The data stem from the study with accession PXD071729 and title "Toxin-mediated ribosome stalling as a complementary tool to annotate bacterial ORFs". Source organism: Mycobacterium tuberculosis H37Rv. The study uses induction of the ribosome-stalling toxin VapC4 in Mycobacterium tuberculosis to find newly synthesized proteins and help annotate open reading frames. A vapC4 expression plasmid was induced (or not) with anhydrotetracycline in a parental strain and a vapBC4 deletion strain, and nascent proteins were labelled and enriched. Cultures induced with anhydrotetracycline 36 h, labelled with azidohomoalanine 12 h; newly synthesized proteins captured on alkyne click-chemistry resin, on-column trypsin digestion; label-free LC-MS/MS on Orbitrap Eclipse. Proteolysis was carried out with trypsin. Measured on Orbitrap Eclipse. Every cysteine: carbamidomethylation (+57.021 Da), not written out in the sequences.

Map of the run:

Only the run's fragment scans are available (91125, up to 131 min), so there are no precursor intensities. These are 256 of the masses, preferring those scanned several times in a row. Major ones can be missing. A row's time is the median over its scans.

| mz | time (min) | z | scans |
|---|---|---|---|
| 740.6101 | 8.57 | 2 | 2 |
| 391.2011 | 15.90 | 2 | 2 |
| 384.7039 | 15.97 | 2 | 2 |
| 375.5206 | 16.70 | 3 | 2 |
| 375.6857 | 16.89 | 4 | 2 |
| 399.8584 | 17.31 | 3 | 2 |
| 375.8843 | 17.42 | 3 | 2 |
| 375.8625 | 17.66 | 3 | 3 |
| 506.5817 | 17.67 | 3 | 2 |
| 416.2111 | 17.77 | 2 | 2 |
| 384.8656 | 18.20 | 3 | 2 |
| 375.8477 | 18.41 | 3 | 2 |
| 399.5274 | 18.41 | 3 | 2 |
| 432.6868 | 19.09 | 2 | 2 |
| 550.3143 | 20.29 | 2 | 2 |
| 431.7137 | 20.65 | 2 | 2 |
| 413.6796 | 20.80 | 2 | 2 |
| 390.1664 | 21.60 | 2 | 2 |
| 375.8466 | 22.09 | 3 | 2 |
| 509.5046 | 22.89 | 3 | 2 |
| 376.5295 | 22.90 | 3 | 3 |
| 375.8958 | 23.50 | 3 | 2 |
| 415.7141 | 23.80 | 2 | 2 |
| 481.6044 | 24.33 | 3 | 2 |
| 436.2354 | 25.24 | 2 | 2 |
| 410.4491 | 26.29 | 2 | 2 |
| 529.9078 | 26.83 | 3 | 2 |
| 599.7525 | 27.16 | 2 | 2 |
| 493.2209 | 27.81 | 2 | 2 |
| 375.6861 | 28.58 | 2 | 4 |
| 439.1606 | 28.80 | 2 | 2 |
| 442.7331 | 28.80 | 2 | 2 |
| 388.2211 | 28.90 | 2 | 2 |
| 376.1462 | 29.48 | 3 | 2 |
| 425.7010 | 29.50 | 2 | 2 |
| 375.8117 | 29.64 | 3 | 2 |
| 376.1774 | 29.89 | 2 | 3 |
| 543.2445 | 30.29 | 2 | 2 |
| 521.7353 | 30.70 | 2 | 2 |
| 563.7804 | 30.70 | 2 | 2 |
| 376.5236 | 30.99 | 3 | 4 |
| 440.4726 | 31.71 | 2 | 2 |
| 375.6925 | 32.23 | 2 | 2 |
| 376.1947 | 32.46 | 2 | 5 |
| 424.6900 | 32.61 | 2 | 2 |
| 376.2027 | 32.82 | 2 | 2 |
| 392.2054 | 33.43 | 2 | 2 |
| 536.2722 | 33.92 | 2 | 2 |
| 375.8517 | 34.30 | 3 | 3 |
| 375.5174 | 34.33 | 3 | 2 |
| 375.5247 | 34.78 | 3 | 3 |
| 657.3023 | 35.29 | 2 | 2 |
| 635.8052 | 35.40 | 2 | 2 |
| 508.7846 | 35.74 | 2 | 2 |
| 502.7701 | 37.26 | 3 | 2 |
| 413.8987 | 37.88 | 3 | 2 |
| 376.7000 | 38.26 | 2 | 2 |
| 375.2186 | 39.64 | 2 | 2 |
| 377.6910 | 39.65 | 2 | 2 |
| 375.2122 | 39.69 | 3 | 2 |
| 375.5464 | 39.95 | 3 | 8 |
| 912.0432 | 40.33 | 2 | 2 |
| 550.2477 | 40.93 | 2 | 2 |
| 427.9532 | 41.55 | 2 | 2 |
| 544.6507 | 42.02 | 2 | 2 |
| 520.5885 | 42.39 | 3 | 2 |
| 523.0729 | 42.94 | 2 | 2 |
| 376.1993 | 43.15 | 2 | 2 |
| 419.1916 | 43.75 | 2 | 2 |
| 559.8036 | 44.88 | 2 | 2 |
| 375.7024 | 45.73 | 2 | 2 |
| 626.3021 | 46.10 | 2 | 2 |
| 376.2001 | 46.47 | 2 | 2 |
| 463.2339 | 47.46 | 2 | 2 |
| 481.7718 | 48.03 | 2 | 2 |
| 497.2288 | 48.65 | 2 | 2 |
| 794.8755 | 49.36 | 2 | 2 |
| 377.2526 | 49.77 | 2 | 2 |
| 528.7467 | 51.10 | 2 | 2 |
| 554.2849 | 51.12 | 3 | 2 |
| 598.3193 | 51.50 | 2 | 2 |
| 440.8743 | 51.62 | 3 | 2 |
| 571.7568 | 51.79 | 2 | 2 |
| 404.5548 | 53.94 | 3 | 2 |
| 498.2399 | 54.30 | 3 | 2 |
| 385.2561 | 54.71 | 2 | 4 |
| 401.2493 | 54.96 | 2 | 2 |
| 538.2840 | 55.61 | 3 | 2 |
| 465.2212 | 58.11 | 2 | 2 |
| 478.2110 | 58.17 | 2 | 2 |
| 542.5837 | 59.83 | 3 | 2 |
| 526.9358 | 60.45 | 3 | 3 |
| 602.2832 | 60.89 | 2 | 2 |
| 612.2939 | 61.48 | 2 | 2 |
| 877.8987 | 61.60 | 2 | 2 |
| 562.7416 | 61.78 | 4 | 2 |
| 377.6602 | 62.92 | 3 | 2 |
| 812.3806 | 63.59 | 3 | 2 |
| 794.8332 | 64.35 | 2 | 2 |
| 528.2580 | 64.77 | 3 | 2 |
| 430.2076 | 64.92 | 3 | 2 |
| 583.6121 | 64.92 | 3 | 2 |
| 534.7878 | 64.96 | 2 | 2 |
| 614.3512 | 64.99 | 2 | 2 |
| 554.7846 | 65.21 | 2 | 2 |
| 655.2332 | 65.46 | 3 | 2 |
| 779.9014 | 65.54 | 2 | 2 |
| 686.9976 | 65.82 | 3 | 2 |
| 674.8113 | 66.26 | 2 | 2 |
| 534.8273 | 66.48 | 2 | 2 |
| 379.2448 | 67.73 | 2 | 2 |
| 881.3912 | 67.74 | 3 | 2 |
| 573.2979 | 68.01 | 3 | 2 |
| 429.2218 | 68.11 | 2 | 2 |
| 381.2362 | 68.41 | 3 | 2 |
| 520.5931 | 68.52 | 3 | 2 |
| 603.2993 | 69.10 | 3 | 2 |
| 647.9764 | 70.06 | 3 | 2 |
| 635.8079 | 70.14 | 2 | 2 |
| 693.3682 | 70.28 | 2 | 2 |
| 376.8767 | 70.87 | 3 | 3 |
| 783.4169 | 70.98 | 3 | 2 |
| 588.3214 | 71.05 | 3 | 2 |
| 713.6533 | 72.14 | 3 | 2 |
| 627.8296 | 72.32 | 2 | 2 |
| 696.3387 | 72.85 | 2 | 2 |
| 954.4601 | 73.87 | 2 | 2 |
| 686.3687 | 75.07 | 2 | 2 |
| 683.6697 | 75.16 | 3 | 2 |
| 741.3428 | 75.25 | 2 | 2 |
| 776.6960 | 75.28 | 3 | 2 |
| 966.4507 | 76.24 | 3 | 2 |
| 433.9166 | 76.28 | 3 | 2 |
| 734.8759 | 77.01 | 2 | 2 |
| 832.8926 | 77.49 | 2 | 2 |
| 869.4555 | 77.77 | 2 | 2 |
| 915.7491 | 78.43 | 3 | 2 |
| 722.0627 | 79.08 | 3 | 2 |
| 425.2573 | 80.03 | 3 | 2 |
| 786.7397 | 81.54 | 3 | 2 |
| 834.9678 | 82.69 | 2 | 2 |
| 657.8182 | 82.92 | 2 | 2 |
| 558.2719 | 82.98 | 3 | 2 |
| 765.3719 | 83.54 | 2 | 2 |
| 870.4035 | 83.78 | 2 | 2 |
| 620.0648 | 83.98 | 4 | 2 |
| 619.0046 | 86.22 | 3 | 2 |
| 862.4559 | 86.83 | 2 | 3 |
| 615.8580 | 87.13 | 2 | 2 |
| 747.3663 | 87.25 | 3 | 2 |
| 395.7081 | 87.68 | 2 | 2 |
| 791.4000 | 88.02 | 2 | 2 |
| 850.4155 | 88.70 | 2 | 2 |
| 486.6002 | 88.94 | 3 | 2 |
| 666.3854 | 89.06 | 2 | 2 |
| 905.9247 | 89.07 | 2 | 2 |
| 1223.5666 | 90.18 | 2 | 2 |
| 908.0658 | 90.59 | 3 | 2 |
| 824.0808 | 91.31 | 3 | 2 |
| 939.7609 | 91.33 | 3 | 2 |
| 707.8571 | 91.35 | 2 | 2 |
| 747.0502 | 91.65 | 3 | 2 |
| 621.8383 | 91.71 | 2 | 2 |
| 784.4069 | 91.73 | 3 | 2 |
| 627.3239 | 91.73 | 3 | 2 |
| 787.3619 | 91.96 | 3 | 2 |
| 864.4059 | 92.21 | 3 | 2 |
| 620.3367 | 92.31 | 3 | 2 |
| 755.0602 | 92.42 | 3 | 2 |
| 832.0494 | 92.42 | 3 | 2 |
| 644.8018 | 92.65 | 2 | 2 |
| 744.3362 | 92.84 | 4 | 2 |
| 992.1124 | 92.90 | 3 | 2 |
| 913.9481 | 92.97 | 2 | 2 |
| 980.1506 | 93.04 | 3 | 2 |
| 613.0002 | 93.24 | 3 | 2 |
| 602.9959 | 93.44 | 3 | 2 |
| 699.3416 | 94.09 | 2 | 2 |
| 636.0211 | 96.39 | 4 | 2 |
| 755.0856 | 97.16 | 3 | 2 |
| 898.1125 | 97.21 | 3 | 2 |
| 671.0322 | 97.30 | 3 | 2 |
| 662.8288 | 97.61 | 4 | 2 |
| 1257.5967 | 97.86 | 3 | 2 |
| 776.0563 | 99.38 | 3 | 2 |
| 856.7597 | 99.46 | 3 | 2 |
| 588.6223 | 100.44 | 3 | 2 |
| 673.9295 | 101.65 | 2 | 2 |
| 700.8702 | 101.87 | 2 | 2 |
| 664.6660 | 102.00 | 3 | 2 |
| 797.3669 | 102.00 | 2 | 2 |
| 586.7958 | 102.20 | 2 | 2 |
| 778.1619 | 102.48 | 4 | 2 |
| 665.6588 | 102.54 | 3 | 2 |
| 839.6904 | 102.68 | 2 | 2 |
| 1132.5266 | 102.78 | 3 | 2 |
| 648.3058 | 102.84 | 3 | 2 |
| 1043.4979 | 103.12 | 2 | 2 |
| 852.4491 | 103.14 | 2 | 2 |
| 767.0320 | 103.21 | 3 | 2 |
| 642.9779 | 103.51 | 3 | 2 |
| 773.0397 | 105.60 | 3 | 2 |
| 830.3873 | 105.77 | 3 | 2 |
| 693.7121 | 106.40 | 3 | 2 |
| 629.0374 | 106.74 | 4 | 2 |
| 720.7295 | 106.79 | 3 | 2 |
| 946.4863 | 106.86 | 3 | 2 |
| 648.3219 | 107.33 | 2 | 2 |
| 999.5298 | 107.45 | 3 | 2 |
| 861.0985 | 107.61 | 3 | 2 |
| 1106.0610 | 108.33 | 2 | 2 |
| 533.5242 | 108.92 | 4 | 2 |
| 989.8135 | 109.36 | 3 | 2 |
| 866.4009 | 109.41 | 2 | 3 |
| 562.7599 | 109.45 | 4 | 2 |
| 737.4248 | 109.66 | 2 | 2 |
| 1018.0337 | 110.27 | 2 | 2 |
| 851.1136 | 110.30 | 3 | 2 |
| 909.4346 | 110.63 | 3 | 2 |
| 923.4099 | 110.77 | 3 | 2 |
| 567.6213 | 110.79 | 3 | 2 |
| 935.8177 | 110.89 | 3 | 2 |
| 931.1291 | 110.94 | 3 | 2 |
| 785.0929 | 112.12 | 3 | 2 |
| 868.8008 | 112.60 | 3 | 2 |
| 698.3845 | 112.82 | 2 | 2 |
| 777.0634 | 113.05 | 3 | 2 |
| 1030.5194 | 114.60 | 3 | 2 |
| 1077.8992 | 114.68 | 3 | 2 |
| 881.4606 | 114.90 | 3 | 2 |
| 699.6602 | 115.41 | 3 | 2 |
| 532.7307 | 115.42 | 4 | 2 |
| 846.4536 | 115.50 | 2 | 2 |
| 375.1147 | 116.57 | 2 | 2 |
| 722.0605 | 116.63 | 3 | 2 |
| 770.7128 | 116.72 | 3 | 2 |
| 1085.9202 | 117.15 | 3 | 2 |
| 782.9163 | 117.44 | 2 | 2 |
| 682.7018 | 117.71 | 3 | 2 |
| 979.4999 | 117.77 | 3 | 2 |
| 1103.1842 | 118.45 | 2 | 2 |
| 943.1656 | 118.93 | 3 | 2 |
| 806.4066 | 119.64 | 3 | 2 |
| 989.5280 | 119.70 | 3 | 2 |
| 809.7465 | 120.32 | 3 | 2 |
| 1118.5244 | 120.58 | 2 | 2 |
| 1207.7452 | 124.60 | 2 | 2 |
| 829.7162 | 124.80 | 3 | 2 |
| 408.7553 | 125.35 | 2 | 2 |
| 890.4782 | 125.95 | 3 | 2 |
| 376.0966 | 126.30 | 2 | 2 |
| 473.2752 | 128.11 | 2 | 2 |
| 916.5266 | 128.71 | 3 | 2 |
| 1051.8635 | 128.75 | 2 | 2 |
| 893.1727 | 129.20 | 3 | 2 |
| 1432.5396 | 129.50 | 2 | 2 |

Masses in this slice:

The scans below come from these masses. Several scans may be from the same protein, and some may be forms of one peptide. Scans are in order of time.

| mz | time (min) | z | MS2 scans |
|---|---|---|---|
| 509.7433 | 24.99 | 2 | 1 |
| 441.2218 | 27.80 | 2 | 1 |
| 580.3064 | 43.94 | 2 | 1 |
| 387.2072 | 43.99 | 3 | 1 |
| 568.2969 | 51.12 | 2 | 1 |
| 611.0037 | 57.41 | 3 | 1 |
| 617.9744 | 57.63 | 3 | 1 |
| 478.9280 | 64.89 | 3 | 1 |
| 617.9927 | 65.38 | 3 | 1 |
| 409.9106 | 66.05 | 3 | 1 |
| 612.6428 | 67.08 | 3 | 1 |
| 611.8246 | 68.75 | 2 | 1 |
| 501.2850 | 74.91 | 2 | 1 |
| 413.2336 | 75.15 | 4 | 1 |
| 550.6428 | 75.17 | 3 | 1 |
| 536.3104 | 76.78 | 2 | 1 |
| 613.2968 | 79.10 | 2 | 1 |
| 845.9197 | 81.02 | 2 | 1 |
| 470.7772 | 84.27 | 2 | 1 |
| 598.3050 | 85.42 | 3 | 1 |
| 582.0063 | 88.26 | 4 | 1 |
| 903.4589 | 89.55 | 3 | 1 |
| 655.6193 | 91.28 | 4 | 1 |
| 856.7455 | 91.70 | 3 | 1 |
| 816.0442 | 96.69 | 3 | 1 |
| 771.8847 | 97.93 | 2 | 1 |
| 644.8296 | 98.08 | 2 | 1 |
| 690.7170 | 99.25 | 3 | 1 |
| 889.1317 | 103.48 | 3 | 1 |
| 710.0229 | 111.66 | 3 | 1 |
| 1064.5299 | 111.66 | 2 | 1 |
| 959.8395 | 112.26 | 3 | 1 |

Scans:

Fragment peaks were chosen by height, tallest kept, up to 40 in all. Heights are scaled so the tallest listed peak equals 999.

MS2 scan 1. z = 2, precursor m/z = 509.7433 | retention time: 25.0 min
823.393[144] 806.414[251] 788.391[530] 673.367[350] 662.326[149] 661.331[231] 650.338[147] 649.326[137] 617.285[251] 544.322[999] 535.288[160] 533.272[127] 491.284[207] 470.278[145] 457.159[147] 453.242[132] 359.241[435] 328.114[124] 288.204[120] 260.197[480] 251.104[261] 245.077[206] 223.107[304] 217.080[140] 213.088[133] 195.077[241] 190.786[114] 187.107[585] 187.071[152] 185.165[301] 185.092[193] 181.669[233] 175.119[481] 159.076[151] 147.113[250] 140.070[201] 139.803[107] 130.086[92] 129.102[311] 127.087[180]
Annotated peaks: 544.322 [y5], 788.391 [y7], 175.119 [y1], 359.241 [y3], 673.367 [y6], 457.159 [b4-H2O], 470.278 [y4-NH3], 213.088 [b2-H2O], 328.114 [b3-H2O], 288.204 [y2]
Sequences that fit:
1. ETDEGQAIR (prob. 0.99)
Source protein: Transcriptional repressor NrdR (nrdR, P9WIZ1)

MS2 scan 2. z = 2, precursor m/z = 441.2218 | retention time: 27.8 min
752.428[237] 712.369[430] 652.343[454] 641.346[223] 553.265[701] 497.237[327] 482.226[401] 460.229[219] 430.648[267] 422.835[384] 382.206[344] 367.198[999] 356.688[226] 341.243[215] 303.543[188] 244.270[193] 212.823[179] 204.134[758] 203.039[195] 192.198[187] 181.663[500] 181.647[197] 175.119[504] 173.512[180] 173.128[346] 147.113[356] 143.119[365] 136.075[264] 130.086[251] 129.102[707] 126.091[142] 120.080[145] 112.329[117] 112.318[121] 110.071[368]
Annotated peaks: none made
Sequences that fit: no reliable match

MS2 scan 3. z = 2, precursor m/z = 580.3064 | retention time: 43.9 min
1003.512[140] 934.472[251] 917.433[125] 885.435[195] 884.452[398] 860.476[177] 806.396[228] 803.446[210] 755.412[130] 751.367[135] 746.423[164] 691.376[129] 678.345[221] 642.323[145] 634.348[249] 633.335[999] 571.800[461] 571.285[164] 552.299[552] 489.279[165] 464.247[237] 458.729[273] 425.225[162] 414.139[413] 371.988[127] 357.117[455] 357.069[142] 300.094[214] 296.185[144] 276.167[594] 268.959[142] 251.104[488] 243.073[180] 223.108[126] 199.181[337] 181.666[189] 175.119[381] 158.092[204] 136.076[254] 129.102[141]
Annotated peaks: 276.167 [y2], 571.800 [precursor-NH3 2+], 884.452 [b7], 175.119 [y1], 158.092 [y1-NH3], 642.323 [b5], 1003.512 [y8], 755.412 [b6]
Sequences that fit:
1. REENLLETR (prob. 0.99)
Source protein: ABC transporter ATP-binding/permease protein Rv1747 (Rv1747, O65934)

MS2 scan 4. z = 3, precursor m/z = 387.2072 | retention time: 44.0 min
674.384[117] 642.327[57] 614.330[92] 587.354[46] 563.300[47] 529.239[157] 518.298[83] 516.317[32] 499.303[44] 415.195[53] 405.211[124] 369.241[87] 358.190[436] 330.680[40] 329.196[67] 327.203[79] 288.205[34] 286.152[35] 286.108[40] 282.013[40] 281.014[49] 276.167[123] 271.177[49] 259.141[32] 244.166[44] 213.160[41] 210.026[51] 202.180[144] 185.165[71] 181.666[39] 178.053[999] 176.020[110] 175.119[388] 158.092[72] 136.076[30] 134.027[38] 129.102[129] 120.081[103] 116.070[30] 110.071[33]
Same neutral mass as scan 3, in a different charge state and at about the same time. Shared peaks include that scan's b5, y1 and y2.
Annotated peaks: 175.119 [y1], 529.239 [b4], 405.211 [y3], 276.167 [y2], 614.330 [a5], 518.298 [y4], 158.092 [y1-NH3], 642.327 [b5], 415.195 [b3], 286.152 [b2], 259.141 [y2-NH3]
Sequences that fit:
1. REENLLETR (prob. 0.99)
Source protein: ABC transporter ATP-binding/permease protein Rv1747 (Rv1747, O65934)

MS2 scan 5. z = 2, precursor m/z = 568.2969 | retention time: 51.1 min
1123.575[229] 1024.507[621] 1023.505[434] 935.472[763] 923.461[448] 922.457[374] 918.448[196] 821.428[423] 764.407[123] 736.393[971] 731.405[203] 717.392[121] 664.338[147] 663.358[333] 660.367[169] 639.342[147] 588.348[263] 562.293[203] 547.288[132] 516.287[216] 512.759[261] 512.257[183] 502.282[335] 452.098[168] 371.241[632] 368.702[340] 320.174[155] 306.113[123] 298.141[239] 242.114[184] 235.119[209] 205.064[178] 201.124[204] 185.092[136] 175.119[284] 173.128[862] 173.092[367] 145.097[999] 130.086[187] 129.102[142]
Annotated peaks: 173.128 [a2], 935.472 [y9], 821.428 [y8], 663.358 [y6], 175.119 [y1], 298.141 [b3-NH3], 516.287 [y5], 201.124 [b2], 918.448 [y9-NH3], 764.407 [y7]
Sequences that fit:
1. SINGTFVNGAR (prob. 0.99)
Source protein: ABC transporter ATP-binding/permease protein Rv1747 (Rv1747, O65934)
Likely co-fragmented peptide: TATTGM[Oxidation]VTGEPHMPVR, charge 3, m/z 567.61; its peaks: 173.092 [b2], 371.241 [y3], 502.282 [y4], 639.342 [y5], 736.393 [y6], 922.457 [y8], 1023.505 [y9]

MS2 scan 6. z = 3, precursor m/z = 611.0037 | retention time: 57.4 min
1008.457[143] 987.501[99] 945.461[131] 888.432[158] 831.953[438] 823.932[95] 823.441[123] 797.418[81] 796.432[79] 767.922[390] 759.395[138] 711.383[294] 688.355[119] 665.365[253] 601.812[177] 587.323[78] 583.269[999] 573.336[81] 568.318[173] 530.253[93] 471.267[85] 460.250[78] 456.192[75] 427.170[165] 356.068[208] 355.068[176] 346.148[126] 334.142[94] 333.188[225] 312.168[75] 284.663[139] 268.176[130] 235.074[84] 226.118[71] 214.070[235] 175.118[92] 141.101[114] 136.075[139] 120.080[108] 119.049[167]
Annotated peaks: 831.953 [y16 2+], 767.922 [y15 2+], 711.383 [y14 2+], 665.365 [y7], 333.188 [y7 2+], 568.318 [y6], 136.075 [Imm-Y], 284.663 [y6 2+], 823.441 [y16-NH3 2+], 141.101 [a2], 175.118 [y1], 471.267 [y5], 587.323 [y17 3+], 226.118 [PAG internal]
Sequences that fit:
1. APQIYRPPTAAPPPAGAR (prob. 0.90)
Source protein: ABC transporter ATP-binding/permease protein Rv1747 (Rv1747, O65934)

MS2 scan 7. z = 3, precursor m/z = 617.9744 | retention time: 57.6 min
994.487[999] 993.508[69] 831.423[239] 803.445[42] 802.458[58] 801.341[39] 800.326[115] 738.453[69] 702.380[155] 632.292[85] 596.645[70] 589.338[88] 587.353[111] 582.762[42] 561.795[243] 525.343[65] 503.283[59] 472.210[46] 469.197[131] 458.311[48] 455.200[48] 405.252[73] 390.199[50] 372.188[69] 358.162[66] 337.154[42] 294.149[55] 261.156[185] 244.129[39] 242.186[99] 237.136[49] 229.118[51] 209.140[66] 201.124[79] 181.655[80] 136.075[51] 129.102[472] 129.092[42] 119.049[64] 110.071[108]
Annotated peaks: 129.102 [y1-H2O], 469.197 [b8 2+], 800.326 [b7], 110.071 [Imm-H], 589.338 [y5], 632.292 [b12 2+], 596.645 [precursor-CH4SO 3+], 738.453 [y8-CH4SO], 209.140 [a2], 525.343 [y5-CH4SO], 802.458 [y8], 294.149 [y2], 237.136 [b2], 582.762 [b11 2+]
Sequences that fit:
1. HVM[Oxidation]SDVDHIGGVPVVM[Oxidation]K (prob. 0.90)
Source protein: Dihydroxy-acid dehydratase (ilvD, P9WKJ5)

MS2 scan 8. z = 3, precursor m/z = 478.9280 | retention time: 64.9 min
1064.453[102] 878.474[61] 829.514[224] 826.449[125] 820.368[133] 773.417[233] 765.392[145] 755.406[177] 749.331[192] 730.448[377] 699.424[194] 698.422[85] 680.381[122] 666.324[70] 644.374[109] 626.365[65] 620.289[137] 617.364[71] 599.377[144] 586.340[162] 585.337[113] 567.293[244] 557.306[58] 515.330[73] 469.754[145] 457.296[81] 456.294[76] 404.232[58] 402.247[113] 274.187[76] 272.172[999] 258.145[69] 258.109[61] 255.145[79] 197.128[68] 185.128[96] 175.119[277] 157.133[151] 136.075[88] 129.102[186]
Annotated peaks: 272.172 [y2], 175.119 [y1], 765.392 [b8], 255.145 [y2-NH3], 878.474 [b9], 557.306 [y5]
Sequences that fit:
1. VSGEHLAALAVDPR (prob. 0.90)
Source protein: Probable dehydrogenase/reductase (Rv0303, O07230)
Likely co-fragmented peptide: TGVIEALPR, charge 2, m/z 478.28; its peaks: 258.145 [b3], 456.294 [y4], 585.337 [y5], 698.422 [y6]

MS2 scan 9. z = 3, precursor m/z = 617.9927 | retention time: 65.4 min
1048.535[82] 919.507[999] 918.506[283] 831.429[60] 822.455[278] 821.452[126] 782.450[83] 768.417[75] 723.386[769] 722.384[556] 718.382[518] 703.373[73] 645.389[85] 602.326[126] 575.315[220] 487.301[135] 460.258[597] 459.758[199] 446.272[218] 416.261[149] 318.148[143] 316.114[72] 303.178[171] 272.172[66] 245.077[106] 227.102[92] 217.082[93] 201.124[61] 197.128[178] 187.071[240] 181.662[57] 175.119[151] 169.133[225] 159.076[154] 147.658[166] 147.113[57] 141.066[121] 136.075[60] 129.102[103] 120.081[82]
Annotated peaks: 718.382 [y13 2+], 318.148 [b3], 129.102 [y1-H2O], 645.389 [y6], 782.450 [y7], 147.113 [y1]
Sequences that fit:
1. IGM[Oxidation]VPQDDVVHGQLTVK (prob. 0.90)
Source protein: ABC transporter ATP-binding/permease protein Rv1747 (Rv1747, O65934)

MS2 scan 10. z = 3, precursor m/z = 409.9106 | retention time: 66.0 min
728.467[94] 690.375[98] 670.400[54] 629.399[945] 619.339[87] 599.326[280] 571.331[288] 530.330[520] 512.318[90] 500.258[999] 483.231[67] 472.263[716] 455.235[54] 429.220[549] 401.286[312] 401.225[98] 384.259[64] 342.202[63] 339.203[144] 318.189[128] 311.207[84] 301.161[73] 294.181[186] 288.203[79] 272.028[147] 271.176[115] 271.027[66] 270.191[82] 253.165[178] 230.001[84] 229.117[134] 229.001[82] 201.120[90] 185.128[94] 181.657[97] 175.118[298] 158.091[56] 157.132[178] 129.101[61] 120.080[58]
Annotated peaks: 500.258 [b5], 629.399 [y5], 472.263 [a5], 429.220 [b4], 530.330 [y4], 401.286 [y3], 175.118 [y1], 571.331 [a6], 599.326 [b6], 229.117 [VE internal], 271.176 [y2-NH3], 401.225 [a4], 728.467 [y6], 512.318 [y4-H2O], 270.191 [y2-H2O], 288.203 [y2], 301.161 [b3], 483.231 [b5-NH3], 384.259 [y3-NH3], 342.202 [VEL internal], 158.091 [y1-NH3]
Sequences that fit:
1. RSGQAVVELLR (prob. 0.99)
Source protein: Dihydroxy-acid dehydratase (ilvD, P9WKJ5)

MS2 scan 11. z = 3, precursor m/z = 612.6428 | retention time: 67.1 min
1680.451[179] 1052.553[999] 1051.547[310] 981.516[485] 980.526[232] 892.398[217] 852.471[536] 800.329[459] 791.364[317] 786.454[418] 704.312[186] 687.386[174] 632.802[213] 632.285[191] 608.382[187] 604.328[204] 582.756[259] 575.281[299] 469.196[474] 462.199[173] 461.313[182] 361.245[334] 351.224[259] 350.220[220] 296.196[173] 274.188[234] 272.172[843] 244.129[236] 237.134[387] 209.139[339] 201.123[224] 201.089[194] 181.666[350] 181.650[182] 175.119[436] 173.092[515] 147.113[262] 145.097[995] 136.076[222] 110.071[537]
Against scan 7, this peptide measures about 15.99 Da lighter. The peaks in common include that scan's b2, b7, b8 2+, b11 2+ and b12 2+. Moved by the same mass: that scan's y8 to 786.454.
Annotated peaks: 110.071 [Imm-H], 469.196 [b8 2+], 800.329 [b7], 786.454 [y8], 237.134 [b2], 209.139 [a2], 147.113 [y1], 582.756 [b11 2+], 632.285 [b12 2+], 296.196 [VPV internal]
Sequences that fit:
1. HVM[Oxidation]SDVDHIGGVPVVMK (prob. 0.90)
Source protein: Dihydroxy-acid dehydratase (ilvD, P9WKJ5)

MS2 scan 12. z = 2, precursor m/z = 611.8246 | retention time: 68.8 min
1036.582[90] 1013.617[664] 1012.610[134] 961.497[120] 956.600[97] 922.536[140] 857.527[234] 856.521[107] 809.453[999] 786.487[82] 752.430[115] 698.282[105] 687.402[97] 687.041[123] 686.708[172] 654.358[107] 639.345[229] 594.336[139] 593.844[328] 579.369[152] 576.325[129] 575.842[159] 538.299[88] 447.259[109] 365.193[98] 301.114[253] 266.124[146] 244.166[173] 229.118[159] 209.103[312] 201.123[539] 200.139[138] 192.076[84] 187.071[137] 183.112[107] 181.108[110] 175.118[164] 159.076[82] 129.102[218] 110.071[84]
Annotated peaks: 809.453 [y7], 301.114 [b3], 639.345 [y5], 175.118 [y1], 922.536 [y8], 187.071 [b2], 752.430 [y6], 1036.582 [y9], 538.299 [y4], 159.076 [a2]
Sequences that fit:
1. GENIGLTTVYR (prob. 0.99)
Source protein: Zinc uptake regulation protein (zur, P9WN85)

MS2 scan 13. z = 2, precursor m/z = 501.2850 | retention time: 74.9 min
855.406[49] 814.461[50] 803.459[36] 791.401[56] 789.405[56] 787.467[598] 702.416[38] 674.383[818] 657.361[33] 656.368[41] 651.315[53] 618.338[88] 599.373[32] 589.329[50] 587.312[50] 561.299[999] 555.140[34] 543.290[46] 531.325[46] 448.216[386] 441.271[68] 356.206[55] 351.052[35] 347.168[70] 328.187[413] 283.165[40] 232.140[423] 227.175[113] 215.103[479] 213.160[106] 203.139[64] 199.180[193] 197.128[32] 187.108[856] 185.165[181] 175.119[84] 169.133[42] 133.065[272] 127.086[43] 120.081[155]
Annotated peaks: 561.299 [y5], 187.108 [a2], 674.383 [y6], 787.467 [y7], 215.103 [b2], 232.140 [y2], 328.187 [b3], 448.216 [y4], 199.180 [LL-CO internal], 185.165 [VL-CO internal], 227.175 [LL internal], 213.160 [VL internal], 175.119 [y1], 347.168 [y3], 441.271 [b4], 543.290 [y5-H2O], 656.368 [y6-H2O], 657.361 [y6-NH3]
Sequences that fit:
1. DVLLLTDGR (prob. 0.99)
Source protein: Dihydroxy-acid dehydratase (ilvD, P9WKJ5)

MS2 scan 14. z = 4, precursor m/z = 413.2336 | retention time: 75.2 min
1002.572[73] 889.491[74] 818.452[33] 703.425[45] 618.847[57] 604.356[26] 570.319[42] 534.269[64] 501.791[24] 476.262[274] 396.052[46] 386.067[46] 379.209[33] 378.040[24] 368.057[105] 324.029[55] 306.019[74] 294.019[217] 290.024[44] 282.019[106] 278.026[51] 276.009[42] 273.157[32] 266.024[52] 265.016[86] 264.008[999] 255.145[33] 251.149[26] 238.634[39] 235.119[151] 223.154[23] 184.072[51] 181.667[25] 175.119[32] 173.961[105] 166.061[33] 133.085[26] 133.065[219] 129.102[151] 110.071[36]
Annotated peaks: 476.262 [y4], 889.491 [y8], 1002.572 [y9], 534.269 [PHLAD internal], 618.847 [y11 2+], 703.425 [y6], 570.319 [y10 2+], 238.634 [y4 2+], 110.071 [Imm-H], 379.209 [y3], 818.452 [y7], 175.119 [y1], 604.356 [y5], 501.791 [y9 2+]
Sequences that fit:
1. IGSGVPHLADVKPFGR (prob. 0.99)
Source protein: Dihydroxy-acid dehydratase (ilvD, P9WKJ5)

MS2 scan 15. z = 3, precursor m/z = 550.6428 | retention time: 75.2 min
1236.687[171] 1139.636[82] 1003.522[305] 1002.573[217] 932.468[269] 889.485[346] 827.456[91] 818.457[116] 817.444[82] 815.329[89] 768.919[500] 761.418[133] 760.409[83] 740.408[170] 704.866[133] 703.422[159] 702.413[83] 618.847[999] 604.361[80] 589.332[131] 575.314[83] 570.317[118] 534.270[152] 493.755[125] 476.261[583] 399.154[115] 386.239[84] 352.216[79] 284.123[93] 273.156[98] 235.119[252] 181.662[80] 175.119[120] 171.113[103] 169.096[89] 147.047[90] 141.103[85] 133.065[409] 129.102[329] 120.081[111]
The same neutral mass as scan 14, at another charge and at about the same time. Recurring here: scan 14's y4, y5, y6, y7, y8, y9, y10 2+ and y11 2+.
Annotated peaks: 618.847 [y11 2+], 476.261 [y4], 768.919 [y15 2+], 889.485 [y8], 235.119 [PH internal], 1002.573 [y9], 1236.687 [y11], 740.408 [y14 2+], 703.422 [y6], 534.270 [PHLAD internal], 175.119 [y1], 570.317 [y10 2+], 818.457 [y7], 120.081 [Imm-F], 171.113 [b2], 760.409 [y15-NH3 2+], 1139.636 [y10], 604.361 [y5], 352.216 [y6 2+]
Sequences that fit:
1. IGSGVPHLADVKPFGR (prob. 0.99)
Source protein: Dihydroxy-acid dehydratase (ilvD, P9WKJ5)

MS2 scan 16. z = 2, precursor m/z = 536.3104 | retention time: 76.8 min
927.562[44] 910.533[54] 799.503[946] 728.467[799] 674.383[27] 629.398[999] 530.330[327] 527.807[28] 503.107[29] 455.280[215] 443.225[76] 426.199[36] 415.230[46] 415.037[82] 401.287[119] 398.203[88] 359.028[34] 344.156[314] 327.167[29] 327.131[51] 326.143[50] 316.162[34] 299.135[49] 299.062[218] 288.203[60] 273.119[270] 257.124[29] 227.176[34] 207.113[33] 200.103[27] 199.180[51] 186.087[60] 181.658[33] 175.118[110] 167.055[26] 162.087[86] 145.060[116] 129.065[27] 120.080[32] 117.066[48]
Compared with scan 10, this peptide measures about 156.10 Da lighter. Shared peaks include scan 10's y1, y2, y3, y4, y5 and y6. Moved by the same mass: scan 10's b3 to 145.060 (b2 here), b4 to 273.119 (b3 here), b5 to 344.156 (b4 here), b6 to 443.225 (b5 here).
Annotated peaks: 629.398 [y5], 799.503 [y7], 728.467 [y6], 530.330 [y4], 344.156 [b4], 273.119 [b3], 455.280 [y8-H2O 2+], 401.287 [y3], 145.060 [b2], 175.118 [y1], 443.225 [b5], 288.203 [y2], 186.087 [GQ internal], 910.533 [y8-NH3], 327.131 [b4-NH3], 199.180 [LL-CO internal], 326.143 [b4-H2O], 117.066 [a2], 415.230 [a5], 927.562 [y8], 426.199 [b5-NH3], 227.176 [LL internal], 316.162 [a4], 257.124 [GQA internal], 200.103 [QA internal]
Sequences that fit:
1. SGQAVVELLR (prob. 0.99)
Source protein: Dihydroxy-acid dehydratase (ilvD, P9WKJ5)

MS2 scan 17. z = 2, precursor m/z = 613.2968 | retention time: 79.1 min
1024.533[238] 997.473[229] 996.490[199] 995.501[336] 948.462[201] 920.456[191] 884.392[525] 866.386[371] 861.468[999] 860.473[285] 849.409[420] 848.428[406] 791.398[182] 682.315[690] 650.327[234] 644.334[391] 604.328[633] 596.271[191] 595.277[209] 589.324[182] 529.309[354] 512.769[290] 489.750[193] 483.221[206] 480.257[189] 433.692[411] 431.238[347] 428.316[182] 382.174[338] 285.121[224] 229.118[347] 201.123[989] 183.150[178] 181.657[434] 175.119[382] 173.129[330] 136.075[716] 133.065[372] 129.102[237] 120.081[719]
Annotated peaks: 120.081 [Imm-F], 848.428 [y8], 644.334 [y6], 175.119 [y1], 529.309 [y5], 995.501 [y9], 791.398 [y7]
Sequences that fit:
1. ETFGFDGSPIR (prob. 0.99)
Source protein: GTPase Der (der, P9WNL3)

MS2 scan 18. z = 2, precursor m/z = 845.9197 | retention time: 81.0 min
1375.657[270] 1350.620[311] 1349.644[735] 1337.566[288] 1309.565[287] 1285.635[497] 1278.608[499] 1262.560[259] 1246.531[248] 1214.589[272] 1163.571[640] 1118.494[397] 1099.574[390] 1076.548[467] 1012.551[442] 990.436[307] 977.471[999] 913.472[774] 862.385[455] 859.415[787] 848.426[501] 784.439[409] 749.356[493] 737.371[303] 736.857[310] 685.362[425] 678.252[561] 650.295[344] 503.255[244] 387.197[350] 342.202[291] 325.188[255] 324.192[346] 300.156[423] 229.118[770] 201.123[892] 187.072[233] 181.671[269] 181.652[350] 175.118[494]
Annotated peaks: 977.471 [y8], 201.123 [a2], 913.472 [y8-CH4SO], 229.118 [b2], 1349.644 [y12], 1163.571 [y10], 848.426 [y7], 1278.608 [y11], 1285.635 [y12-CH4SO], 175.118 [y1], 749.356 [y6], 1076.548 [y9], 685.362 [y6-CH4SO], 300.156 [IAD internal], 1099.574 [y10-CH4SO], 324.192 [b3-H2O], 650.295 [y5], 342.202 [b3], 503.255 [y4], 187.072 [AD internal]
Sequences that fit:
1. EVIADSVEVVM[Oxidation]QAER (prob. 0.99)
Source protein: Dihydroxy-acid dehydratase (ilvD, P9WKJ5)

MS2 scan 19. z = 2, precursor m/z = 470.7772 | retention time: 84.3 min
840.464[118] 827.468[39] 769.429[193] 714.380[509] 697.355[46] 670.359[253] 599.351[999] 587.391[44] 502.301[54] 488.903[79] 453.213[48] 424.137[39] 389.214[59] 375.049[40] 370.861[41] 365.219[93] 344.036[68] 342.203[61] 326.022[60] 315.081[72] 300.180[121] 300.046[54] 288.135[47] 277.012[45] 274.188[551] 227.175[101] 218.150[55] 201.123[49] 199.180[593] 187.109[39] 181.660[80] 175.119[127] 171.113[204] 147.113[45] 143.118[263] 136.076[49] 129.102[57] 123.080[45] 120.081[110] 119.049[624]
Annotated peaks: 599.351 [y5], 199.180 [a2], 274.188 [y2], 714.380 [y6], 175.119 [y1], 300.180 [y5 2+], 227.175 [b2], 342.203 [b3], 389.214 [y3], 502.301 [y4], 697.355 [y6-NH3], 827.468 [y7]
Sequences that fit:
1. LIDPLDVR (prob. 0.99)
Source protein: Hydrophilic compounds import ATP-binding/permease protein BacA (bacA, P9WQI9)
Likely co-fragmented peptide: VAVASFFAK, charge 2, m/z 470.27; its peaks: 147.113 [y1], 171.113 [b2], 218.150 [y2], 365.219 [y3], 670.359 [y6], 769.429 [y7], 840.464 [y8]

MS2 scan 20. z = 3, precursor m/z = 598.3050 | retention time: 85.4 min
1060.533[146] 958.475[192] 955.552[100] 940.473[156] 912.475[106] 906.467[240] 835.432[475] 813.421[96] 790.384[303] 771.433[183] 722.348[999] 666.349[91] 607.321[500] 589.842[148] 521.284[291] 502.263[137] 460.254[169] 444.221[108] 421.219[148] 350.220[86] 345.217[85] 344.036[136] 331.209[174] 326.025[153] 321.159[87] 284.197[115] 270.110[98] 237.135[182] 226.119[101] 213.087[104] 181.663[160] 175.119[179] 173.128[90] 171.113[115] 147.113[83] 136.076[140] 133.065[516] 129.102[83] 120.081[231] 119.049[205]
Annotated peaks: 722.348 [y6], 607.321 [y5], 835.432 [y7], 790.384 [b8], 521.284 [b5], 906.467 [y8], 120.081 [Imm-F], 958.475 [b10], 237.135 [b2], 175.119 [y1], 331.209 [y3], 460.254 [y4], 940.473 [b10-H2O], 502.263 [y9 2+], 171.113 [IG internal], 444.221 [b9 2+], 213.087 [PD internal], 226.119 [GPA internal], 270.110 [PDG internal], 350.220 [b3]
Sequences that fit:
1. VHIGNPDGPALDFEVGR (prob. 0.99)
Source protein: ABC transporter ATP-binding/permease protein Rv1747 (Rv1747, O65934)

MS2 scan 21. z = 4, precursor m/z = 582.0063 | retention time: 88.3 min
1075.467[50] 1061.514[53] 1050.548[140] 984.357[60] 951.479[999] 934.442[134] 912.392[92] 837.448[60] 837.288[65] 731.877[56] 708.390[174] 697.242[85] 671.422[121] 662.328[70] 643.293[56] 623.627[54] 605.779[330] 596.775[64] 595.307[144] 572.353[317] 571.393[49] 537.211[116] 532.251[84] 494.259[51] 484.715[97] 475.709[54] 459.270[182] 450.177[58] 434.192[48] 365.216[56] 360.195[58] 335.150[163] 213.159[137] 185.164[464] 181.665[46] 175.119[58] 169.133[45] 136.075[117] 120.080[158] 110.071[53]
Annotated peaks: 605.779 [b11 2+], 335.150 [y2], 120.080 [Imm-F], 537.211 [y4], 484.715 [b9 2+], 697.242 [y5], 532.251 [b10-H2O 2+], 662.328 [b12 2+], 596.775 [b11-H2O 2+], 450.177 [y3], 175.119 [y1], 475.709 [b9-H2O 2+], 110.071 [Imm-H], 434.192 [b8 2+]
Sequences that fit:
1. HGFSDVSHTIEIFGTCSDCR (prob. 0.99)
Source protein: Zinc uptake regulation protein (zur, P9WN85)
Likely co-fragmented peptide: EAIDVDPDGYVLVQGR, charge 3, m/z 582.63; its peaks: 459.270 [y4], 572.353 [y5], 643.293 [b6], 671.422 [y6], 912.392 [b9], 1075.467 [b10]

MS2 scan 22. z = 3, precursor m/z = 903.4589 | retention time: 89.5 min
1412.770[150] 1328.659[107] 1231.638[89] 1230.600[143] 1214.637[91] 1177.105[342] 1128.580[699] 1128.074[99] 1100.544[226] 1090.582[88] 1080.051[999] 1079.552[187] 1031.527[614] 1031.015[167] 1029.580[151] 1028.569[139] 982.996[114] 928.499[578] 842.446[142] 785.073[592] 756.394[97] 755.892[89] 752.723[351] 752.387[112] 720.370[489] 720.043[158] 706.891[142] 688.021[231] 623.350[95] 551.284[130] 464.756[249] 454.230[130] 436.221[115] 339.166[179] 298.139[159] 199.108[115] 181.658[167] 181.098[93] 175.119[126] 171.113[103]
Annotated peaks: 928.499 [y8], 464.756 [y8 2+], 1100.544 [y10], 1079.552 [y20 2+], 339.166 [b4-H2O], 1031.015 [y19 2+], 298.139 [PAE internal], 842.446 [b9], 454.230 [b5], 551.284 [b6], 175.119 [y1], 436.221 [b5-H2O], 1128.074 [y21 2+], 756.394 [y14 2+ isotope], 623.350 [y5], 755.892 [y14 2+]
Sequences that fit:
1. TGPTPPPPPVEQPAELGDPAHTSLFR (prob. 0.90)
Source protein: ABC transporter ATP-binding/permease protein Rv1747 (Rv1747, O65934)

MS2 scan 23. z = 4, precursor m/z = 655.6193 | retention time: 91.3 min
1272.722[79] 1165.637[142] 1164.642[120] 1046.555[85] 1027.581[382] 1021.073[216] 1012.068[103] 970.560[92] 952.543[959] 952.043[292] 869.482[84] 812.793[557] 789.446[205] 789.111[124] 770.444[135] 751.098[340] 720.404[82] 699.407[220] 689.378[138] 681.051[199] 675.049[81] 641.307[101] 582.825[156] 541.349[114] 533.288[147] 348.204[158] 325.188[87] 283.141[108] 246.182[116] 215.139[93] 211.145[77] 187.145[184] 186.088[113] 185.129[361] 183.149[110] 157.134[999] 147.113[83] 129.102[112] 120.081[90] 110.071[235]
Annotated peaks: 157.134 [a2], 952.543 [y10-H2O], 1027.581 [y11], 185.129 [b2], 952.043 [y20 2+], 110.071 [Imm-H], 699.407 [y7], 187.145 [IT-CO internal], 348.204 [PIH internal], 582.825 [y12 2+], 1165.637 [y12 isotope], 770.444 [y8], 1164.642 [y12], 246.182 [y2], 186.088 [AN internal], 129.102 [y1-H2O], 183.149 [PI-CO internal], 283.141 [ANP internal], 215.139 [IT internal], 970.560 [y10], 325.188 [NPI internal], 147.113 [y1], 211.145 [PI internal]
Sequences that fit:
1. ALANPIHPSGGITILHGSLAPEGAVVK (prob. 0.90)
Source protein: Dihydroxy-acid dehydratase (ilvD, P9WKJ5)

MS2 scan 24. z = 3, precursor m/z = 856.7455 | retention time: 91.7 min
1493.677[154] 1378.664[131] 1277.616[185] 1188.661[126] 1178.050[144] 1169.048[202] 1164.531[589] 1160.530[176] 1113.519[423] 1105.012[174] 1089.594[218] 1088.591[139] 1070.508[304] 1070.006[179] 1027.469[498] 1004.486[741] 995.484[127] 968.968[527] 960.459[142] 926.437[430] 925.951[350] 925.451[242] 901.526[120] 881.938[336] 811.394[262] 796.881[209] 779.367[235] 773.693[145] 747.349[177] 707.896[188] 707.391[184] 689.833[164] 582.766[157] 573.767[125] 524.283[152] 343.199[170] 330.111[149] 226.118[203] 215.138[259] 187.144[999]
Annotated peaks: 187.144 [a2], 1004.486 [y19 2+], 1164.531 [y10], 968.968 [y18 2+], 1027.469 [y9], 1113.519 [y21 2+], 925.951 [y17 2+ isotope], 881.938 [y16 2+], 1070.508 [y20 2+ isotope], 811.394 [y7], 215.138 [b2], 925.451 [y17 2+], 796.881 [y14 2+], 1169.048 [y22-NH3 2+], 1277.616 [y11], 1070.006 [y20 2+], 747.349 [y13 2+], 1105.012 [y21-NH3 2+], 343.199 [b3], 689.833 [y12 2+], 582.766 [y10 2+], 1493.677 [y13], 524.283 [y4], 960.459 [y18-NH3 2+], 1378.664 [y12], 995.484 [y19-H2O 2+], 573.767 [y10-H2O 2+]
Sequences that fit:
1. TLQSMASSGLVDTLHTDTGESVYR (prob. 0.99)
Source protein: Zinc uptake regulation protein (zur, P9WN85)

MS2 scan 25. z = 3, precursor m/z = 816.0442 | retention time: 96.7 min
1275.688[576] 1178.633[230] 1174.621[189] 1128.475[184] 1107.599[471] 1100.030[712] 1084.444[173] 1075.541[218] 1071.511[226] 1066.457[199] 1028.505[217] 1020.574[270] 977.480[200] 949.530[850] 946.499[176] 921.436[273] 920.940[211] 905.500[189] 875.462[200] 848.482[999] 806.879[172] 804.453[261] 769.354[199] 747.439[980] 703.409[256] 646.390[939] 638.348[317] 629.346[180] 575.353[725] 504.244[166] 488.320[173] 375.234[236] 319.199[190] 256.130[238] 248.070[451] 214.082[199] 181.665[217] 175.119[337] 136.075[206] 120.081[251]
Annotated peaks: 1100.030 [y21 2+], 248.070 [b2], 921.436 [y17 2+ isotope], 1071.511 [y20 2+], 1075.541 [y10], 920.940 [y17 2+], 875.462 [y8], 977.480 [y18 2+], 319.199 [y3], 946.499 [y9], 806.879 [y15 2+]
Sequences that fit:
1. SCGSTIEVGDHEVEAWAAEVATK (prob. 0.90)
Source protein: Zinc uptake regulation protein (zur, P9WN85)

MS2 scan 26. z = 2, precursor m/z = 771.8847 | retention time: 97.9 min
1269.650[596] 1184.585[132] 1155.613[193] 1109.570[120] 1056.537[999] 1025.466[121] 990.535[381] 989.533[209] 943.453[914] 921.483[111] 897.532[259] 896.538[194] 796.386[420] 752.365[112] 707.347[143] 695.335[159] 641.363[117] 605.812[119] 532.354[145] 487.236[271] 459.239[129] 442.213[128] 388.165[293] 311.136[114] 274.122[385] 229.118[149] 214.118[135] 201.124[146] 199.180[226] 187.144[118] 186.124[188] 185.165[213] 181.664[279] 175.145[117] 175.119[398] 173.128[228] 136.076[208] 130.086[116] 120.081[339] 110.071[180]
Annotated peaks: 1056.537 [y8], 943.453 [y7], 1269.650 [y10], 796.386 [y6], 175.119 [y1], 274.122 [b2], 120.081 [Imm-F], 388.165 [b3], 487.236 [b4], 136.076 [Imm-Y], 1155.613 [y9], 186.124 [NV-CO internal], 695.335 [y5], 229.118 [LD internal], 201.124 [LD-CO internal], 214.118 [NV internal], 459.239 [a4]
Sequences that fit:
1. LCNVLFTYELDR (prob. 0.99)
Source protein: Probable dehydrogenase/reductase (Rv0303, O07230)

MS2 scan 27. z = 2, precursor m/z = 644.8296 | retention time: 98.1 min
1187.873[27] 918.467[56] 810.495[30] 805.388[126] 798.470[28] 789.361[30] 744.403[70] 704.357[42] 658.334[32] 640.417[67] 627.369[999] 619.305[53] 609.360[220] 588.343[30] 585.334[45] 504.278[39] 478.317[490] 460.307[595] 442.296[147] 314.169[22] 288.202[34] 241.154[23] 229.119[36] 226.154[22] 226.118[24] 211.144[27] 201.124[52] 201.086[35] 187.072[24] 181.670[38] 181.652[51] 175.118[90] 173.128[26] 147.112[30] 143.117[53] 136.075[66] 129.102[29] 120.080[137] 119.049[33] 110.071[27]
Annotated peaks: 805.388 [y6], 175.118 [y1], 918.467 [y7], 143.117 [a2], 619.305 [y5], 504.278 [y4]
Sequences that fit:
1. GLAELWDTVER (prob. 0.90)
Source protein: Probable GTPase Rv1496 (Rv1496, P9WPZ1)

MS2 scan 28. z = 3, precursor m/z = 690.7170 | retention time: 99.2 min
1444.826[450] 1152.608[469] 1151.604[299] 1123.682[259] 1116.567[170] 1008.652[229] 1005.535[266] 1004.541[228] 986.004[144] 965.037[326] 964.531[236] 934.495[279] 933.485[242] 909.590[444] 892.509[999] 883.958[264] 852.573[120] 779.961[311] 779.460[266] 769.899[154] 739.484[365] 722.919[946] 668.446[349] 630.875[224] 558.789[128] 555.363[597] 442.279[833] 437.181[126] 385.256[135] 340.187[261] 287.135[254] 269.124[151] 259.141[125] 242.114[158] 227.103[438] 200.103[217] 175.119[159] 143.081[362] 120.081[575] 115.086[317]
Annotated peaks: 892.509 [y17 2+], 722.919 [y14 2+], 442.279 [y4], 555.363 [y5], 1444.826 [y14], 909.590 [y9], 227.103 [PE internal], 739.484 [y7], 143.081 [b2], 668.446 [y6], 965.037 [y19 2+ isotope], 115.086 [a2], 779.961 [y15 2+ isotope], 779.460 [y15 2+], 340.187 [PEI internal], 1123.682 [y11], 287.135 [b4], 964.531 [y19 2+], 1008.652 [y10], 630.875 [y12 2+], 200.103 [b3], 175.119 [y1], 242.114 [GSP internal], 269.124 [b4-H2O], 385.256 [y3], 437.181 [PSHD internal], 259.141 [a4], 852.573 [y8]
Sequences that fit:
1. AAGSPEIPSHDVGLAILGPLR (prob. 0.99)
Source protein: Transcriptional repressor NrdR (nrdR, P9WIZ1)

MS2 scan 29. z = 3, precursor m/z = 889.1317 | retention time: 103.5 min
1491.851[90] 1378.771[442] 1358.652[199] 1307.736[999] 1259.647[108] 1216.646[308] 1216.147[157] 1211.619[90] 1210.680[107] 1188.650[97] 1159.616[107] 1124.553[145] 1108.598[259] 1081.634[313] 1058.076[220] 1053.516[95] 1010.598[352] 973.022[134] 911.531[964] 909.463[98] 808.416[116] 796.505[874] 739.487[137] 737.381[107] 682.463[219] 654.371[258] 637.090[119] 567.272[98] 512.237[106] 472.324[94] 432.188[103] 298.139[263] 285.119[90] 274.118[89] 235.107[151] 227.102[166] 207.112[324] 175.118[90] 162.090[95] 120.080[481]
Annotated peaks: 1307.736 [y13], 911.531 [y9], 796.505 [y8], 120.080 [Imm-F], 1378.771 [y14], 1010.598 [y10], 207.112 [a2], 1081.634 [y11], 1216.646 [y25 2+ isotope], 298.139 [APE internal], 1108.598 [y22 2+], 654.371 [y13 2+], 1058.076 [y21 2+], 682.463 [y6], 1358.652 [b14], 227.102 [PE internal], 1216.147 [y25 2+], 235.107 [b2], 739.487 [y7], 973.022 [y19 2+], 1259.647 [y26 2+], 1210.680 [y12], 512.237 [PEAVD internal], 432.188 [b5-H2O], 472.324 [y4], 175.118 [y1], 1491.851 [y15], 274.118 [b3-H2O]
Sequences that fit:
1. FSGGTTGLCVGHIAPEAVDGGPIALLR (prob. 0.99)
Source protein: Dihydroxy-acid dehydratase (ilvD, P9WKJ5)

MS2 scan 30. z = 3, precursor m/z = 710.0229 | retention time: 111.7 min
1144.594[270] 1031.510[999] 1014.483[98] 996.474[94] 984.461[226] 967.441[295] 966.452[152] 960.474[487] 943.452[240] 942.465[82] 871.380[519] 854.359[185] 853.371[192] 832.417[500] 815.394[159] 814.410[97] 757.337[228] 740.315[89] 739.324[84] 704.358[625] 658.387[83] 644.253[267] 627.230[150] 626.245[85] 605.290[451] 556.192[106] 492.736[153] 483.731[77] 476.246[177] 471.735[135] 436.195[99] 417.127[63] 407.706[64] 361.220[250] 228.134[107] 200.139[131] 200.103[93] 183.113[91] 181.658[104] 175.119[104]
Annotated peaks: 1031.510 [y9], 704.358 [y6], 871.380 [b8], 832.417 [y7], 960.474 [y8], 605.290 [y5], 967.441 [b9-NH3], 1144.594 [y10], 644.253 [b6], 361.220 [y3], 943.452 [y8-NH3], 757.337 [b7], 984.461 [b9], 853.371 [b8-H2O], 854.359 [b8-NH3], 476.246 [y4], 815.394 [y7-NH3], 966.452 [b9-H2O], 627.230 [b6-NH3], 471.735 [y8-H2O 2+], 200.139 [a2], 228.134 [b2], 556.192 [b5-NH3], 175.119 [y1], 1014.483 [y9-NH3], 814.410 [y7-H2O], 200.103 [AQ internal], 740.315 [b7-NH3], 626.245 [b6-H2O], 739.324 [b7-H2O], 942.465 [y8-H2O], 407.706 [y7-H2O 2+], 417.127 [DDDA internal]
Sequences that fit:
1. QVDDDALNLLAQQVEDSVR (prob. 0.99)
Source protein: Transcriptional repressor NrdR (nrdR, P9WIZ1)

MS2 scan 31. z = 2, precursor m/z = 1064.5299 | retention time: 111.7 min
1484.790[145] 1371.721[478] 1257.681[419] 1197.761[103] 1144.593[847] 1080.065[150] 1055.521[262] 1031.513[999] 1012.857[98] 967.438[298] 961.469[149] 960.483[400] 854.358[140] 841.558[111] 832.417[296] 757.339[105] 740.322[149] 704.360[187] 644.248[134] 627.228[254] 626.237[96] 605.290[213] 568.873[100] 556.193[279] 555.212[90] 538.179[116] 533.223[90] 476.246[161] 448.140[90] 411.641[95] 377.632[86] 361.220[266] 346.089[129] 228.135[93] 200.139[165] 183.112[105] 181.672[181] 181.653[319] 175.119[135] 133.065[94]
The same neutral mass as scan 30, at another charge and at about the same time. Shared peaks include scan 30's y3, y4, y5, y6, y7, y8, y9 and y10.
Annotated peaks: 1031.513 [y9], 1144.593 [y10], 1371.721 [y12], 1257.681 [y11], 960.483 [y8], 967.438 [b9-NH3], 832.417 [y7], 556.193 [b5-NH3], 361.220 [y3], 1055.521 [precursor-H2O 2+], 627.228 [b6-NH3], 605.290 [y5], 704.360 [y6], 200.139 [a2], 476.246 [y4], 854.358 [b8-NH3], 175.119 [y1], 644.248 [b6], 346.089 [DDD internal], 757.339 [b7], 626.237 [b6-H2O], 228.135 [b2]
Sequences that fit:
1. QVDDDALNLLAQQVEDSVR (prob. 0.99)
Source protein: Transcriptional repressor NrdR (nrdR, P9WIZ1)

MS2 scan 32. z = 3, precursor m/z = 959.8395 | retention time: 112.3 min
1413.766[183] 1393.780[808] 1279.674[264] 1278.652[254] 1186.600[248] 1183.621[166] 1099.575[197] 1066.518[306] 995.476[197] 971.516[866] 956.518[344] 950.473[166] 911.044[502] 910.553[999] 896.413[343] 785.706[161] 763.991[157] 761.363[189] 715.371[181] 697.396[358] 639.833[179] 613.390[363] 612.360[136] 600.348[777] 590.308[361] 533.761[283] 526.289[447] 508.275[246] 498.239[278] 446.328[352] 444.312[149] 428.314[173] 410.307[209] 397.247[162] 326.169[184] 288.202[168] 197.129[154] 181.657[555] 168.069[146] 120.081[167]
Annotated peaks: 971.516 [y8], 590.308 [b12 2+], 896.413 [b9], 1066.518 [b11], 533.761 [b11 2+], 498.239 [b10 2+], 1278.652 [b13], 1186.600 [y10], 995.476 [b10], 1099.575 [y9], 639.833 [b13 2+], 288.202 [y2], 1183.621 [y22-NH3 2+]
Sequences that fit:
1. THAAIDSAEVAIVLIDASQPLTEQDLR picked at isotope +1 (prob. 0.90)
Source protein: GTPase Der (der, P9WNL3)

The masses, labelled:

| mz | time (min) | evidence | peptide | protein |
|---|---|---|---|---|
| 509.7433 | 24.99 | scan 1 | ETDEGQAIR | nrdR |
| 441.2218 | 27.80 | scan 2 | unknown | - |
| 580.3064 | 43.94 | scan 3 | REENLLETR | Rv1747 |
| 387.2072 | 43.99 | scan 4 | REENLLETR | Rv1747 |
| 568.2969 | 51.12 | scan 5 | SINGTFVNGAR | Rv1747 |
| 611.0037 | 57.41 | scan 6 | APQIYRPPTAAPPPAGAR | Rv1747 |
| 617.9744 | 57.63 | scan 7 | HVM[Oxidation]SDVDHIGGVPVVM[Oxidation]K | ilvD |
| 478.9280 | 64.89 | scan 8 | VSGEHLAALAVDPR | Probable dehydrogenase/reductase (O07230) |
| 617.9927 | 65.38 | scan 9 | IGM[Oxidation]VPQDDVVHGQLTVK | Rv1747 |
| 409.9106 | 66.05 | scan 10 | RSGQAVVELLR | ilvD |
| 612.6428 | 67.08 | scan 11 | HVM[Oxidation]SDVDHIGGVPVVMK | ilvD |
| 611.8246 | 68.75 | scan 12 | GENIGLTTVYR | zur |
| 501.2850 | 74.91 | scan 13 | DVLLLTDGR | ilvD |
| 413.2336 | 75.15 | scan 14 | IGSGVPHLADVKPFGR | ilvD |
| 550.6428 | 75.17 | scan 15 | IGSGVPHLADVKPFGR | ilvD |
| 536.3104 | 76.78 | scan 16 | SGQAVVELLR | ilvD |
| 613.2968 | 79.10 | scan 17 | ETFGFDGSPIR | der |
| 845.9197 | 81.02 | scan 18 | EVIADSVEVVM[Oxidation]QAER | ilvD |
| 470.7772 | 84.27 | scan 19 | LIDPLDVR | bacA |
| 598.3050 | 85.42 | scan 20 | VHIGNPDGPALDFEVGR | Rv1747 |
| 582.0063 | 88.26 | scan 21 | HGFSDVSHTIEIFGTCSDCR | zur |
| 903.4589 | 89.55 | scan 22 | TGPTPPPPPVEQPAELGDPAHTSLFR | Rv1747 |
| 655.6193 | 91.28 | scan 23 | ALANPIHPSGGITILHGSLAPEGAVVK | ilvD |
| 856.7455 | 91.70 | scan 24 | TLQSMASSGLVDTLHTDTGESVYR | zur |
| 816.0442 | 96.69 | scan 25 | SCGSTIEVGDHEVEAWAAEVATK | zur |
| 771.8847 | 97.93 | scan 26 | LCNVLFTYELDR | Probable dehydrogenase/reductase (O07230) |
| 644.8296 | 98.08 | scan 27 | GLAELWDTVER | Rv1496 |
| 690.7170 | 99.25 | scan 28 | AAGSPEIPSHDVGLAILGPLR | nrdR |
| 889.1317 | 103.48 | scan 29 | FSGGTTGLCVGHIAPEAVDGGPIALLR | ilvD |
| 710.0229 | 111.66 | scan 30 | QVDDDALNLLAQQVEDSVR | nrdR |
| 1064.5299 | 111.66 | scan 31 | QVDDDALNLLAQQVEDSVR | nrdR |
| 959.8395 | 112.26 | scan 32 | THAAIDSAEVAIVLIDASQPLTEQDLR picked at isotope +1 | der |

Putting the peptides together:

- Scans 1, 28, 30 and 31: 3 peptides of Transcriptional repressor NrdR (nrdR, P9WIZ1). These scans cover residues 18-26 and 75-114 of its 154 residues.
- Scans 3, 4, 5, 6, 9, 20 and 22: 6 peptides of ABC transporter ATP-binding/permease protein Rv1747 (Rv1747, O65934). These scans cover residues 89-105, 183-200, 268-278, 307-315, 394-410 and 571-596 of its 865 residues.
- Scans 7, 10, 11, 13, 14, 15, 16, 18, 23 and 29: 8 peptides of Dihydroxy-acid dehydratase (ilvD, P9WKJ5). These scans cover residues 113-127, 253-263, 316-348, 387-413 and 481-516 of its 575 residues.
- Scans 8 and 26: 2 peptides of Probable dehydrogenase/reductase (Rv0303, O07230). These scans cover residues 182-193 and 247-260 of its 302 residues.
- Scans 12, 21, 24 and 25: 4 peptides of Zinc uptake regulation protein (zur, P9WN85). These scans cover residues 39-73 and 87-129 of its 130 residues.
- Scans 17 and 32: 2 peptides of GTPase Der (der, P9WNL3). These scans cover residues 275-301 and 439-449 of its 463 residues.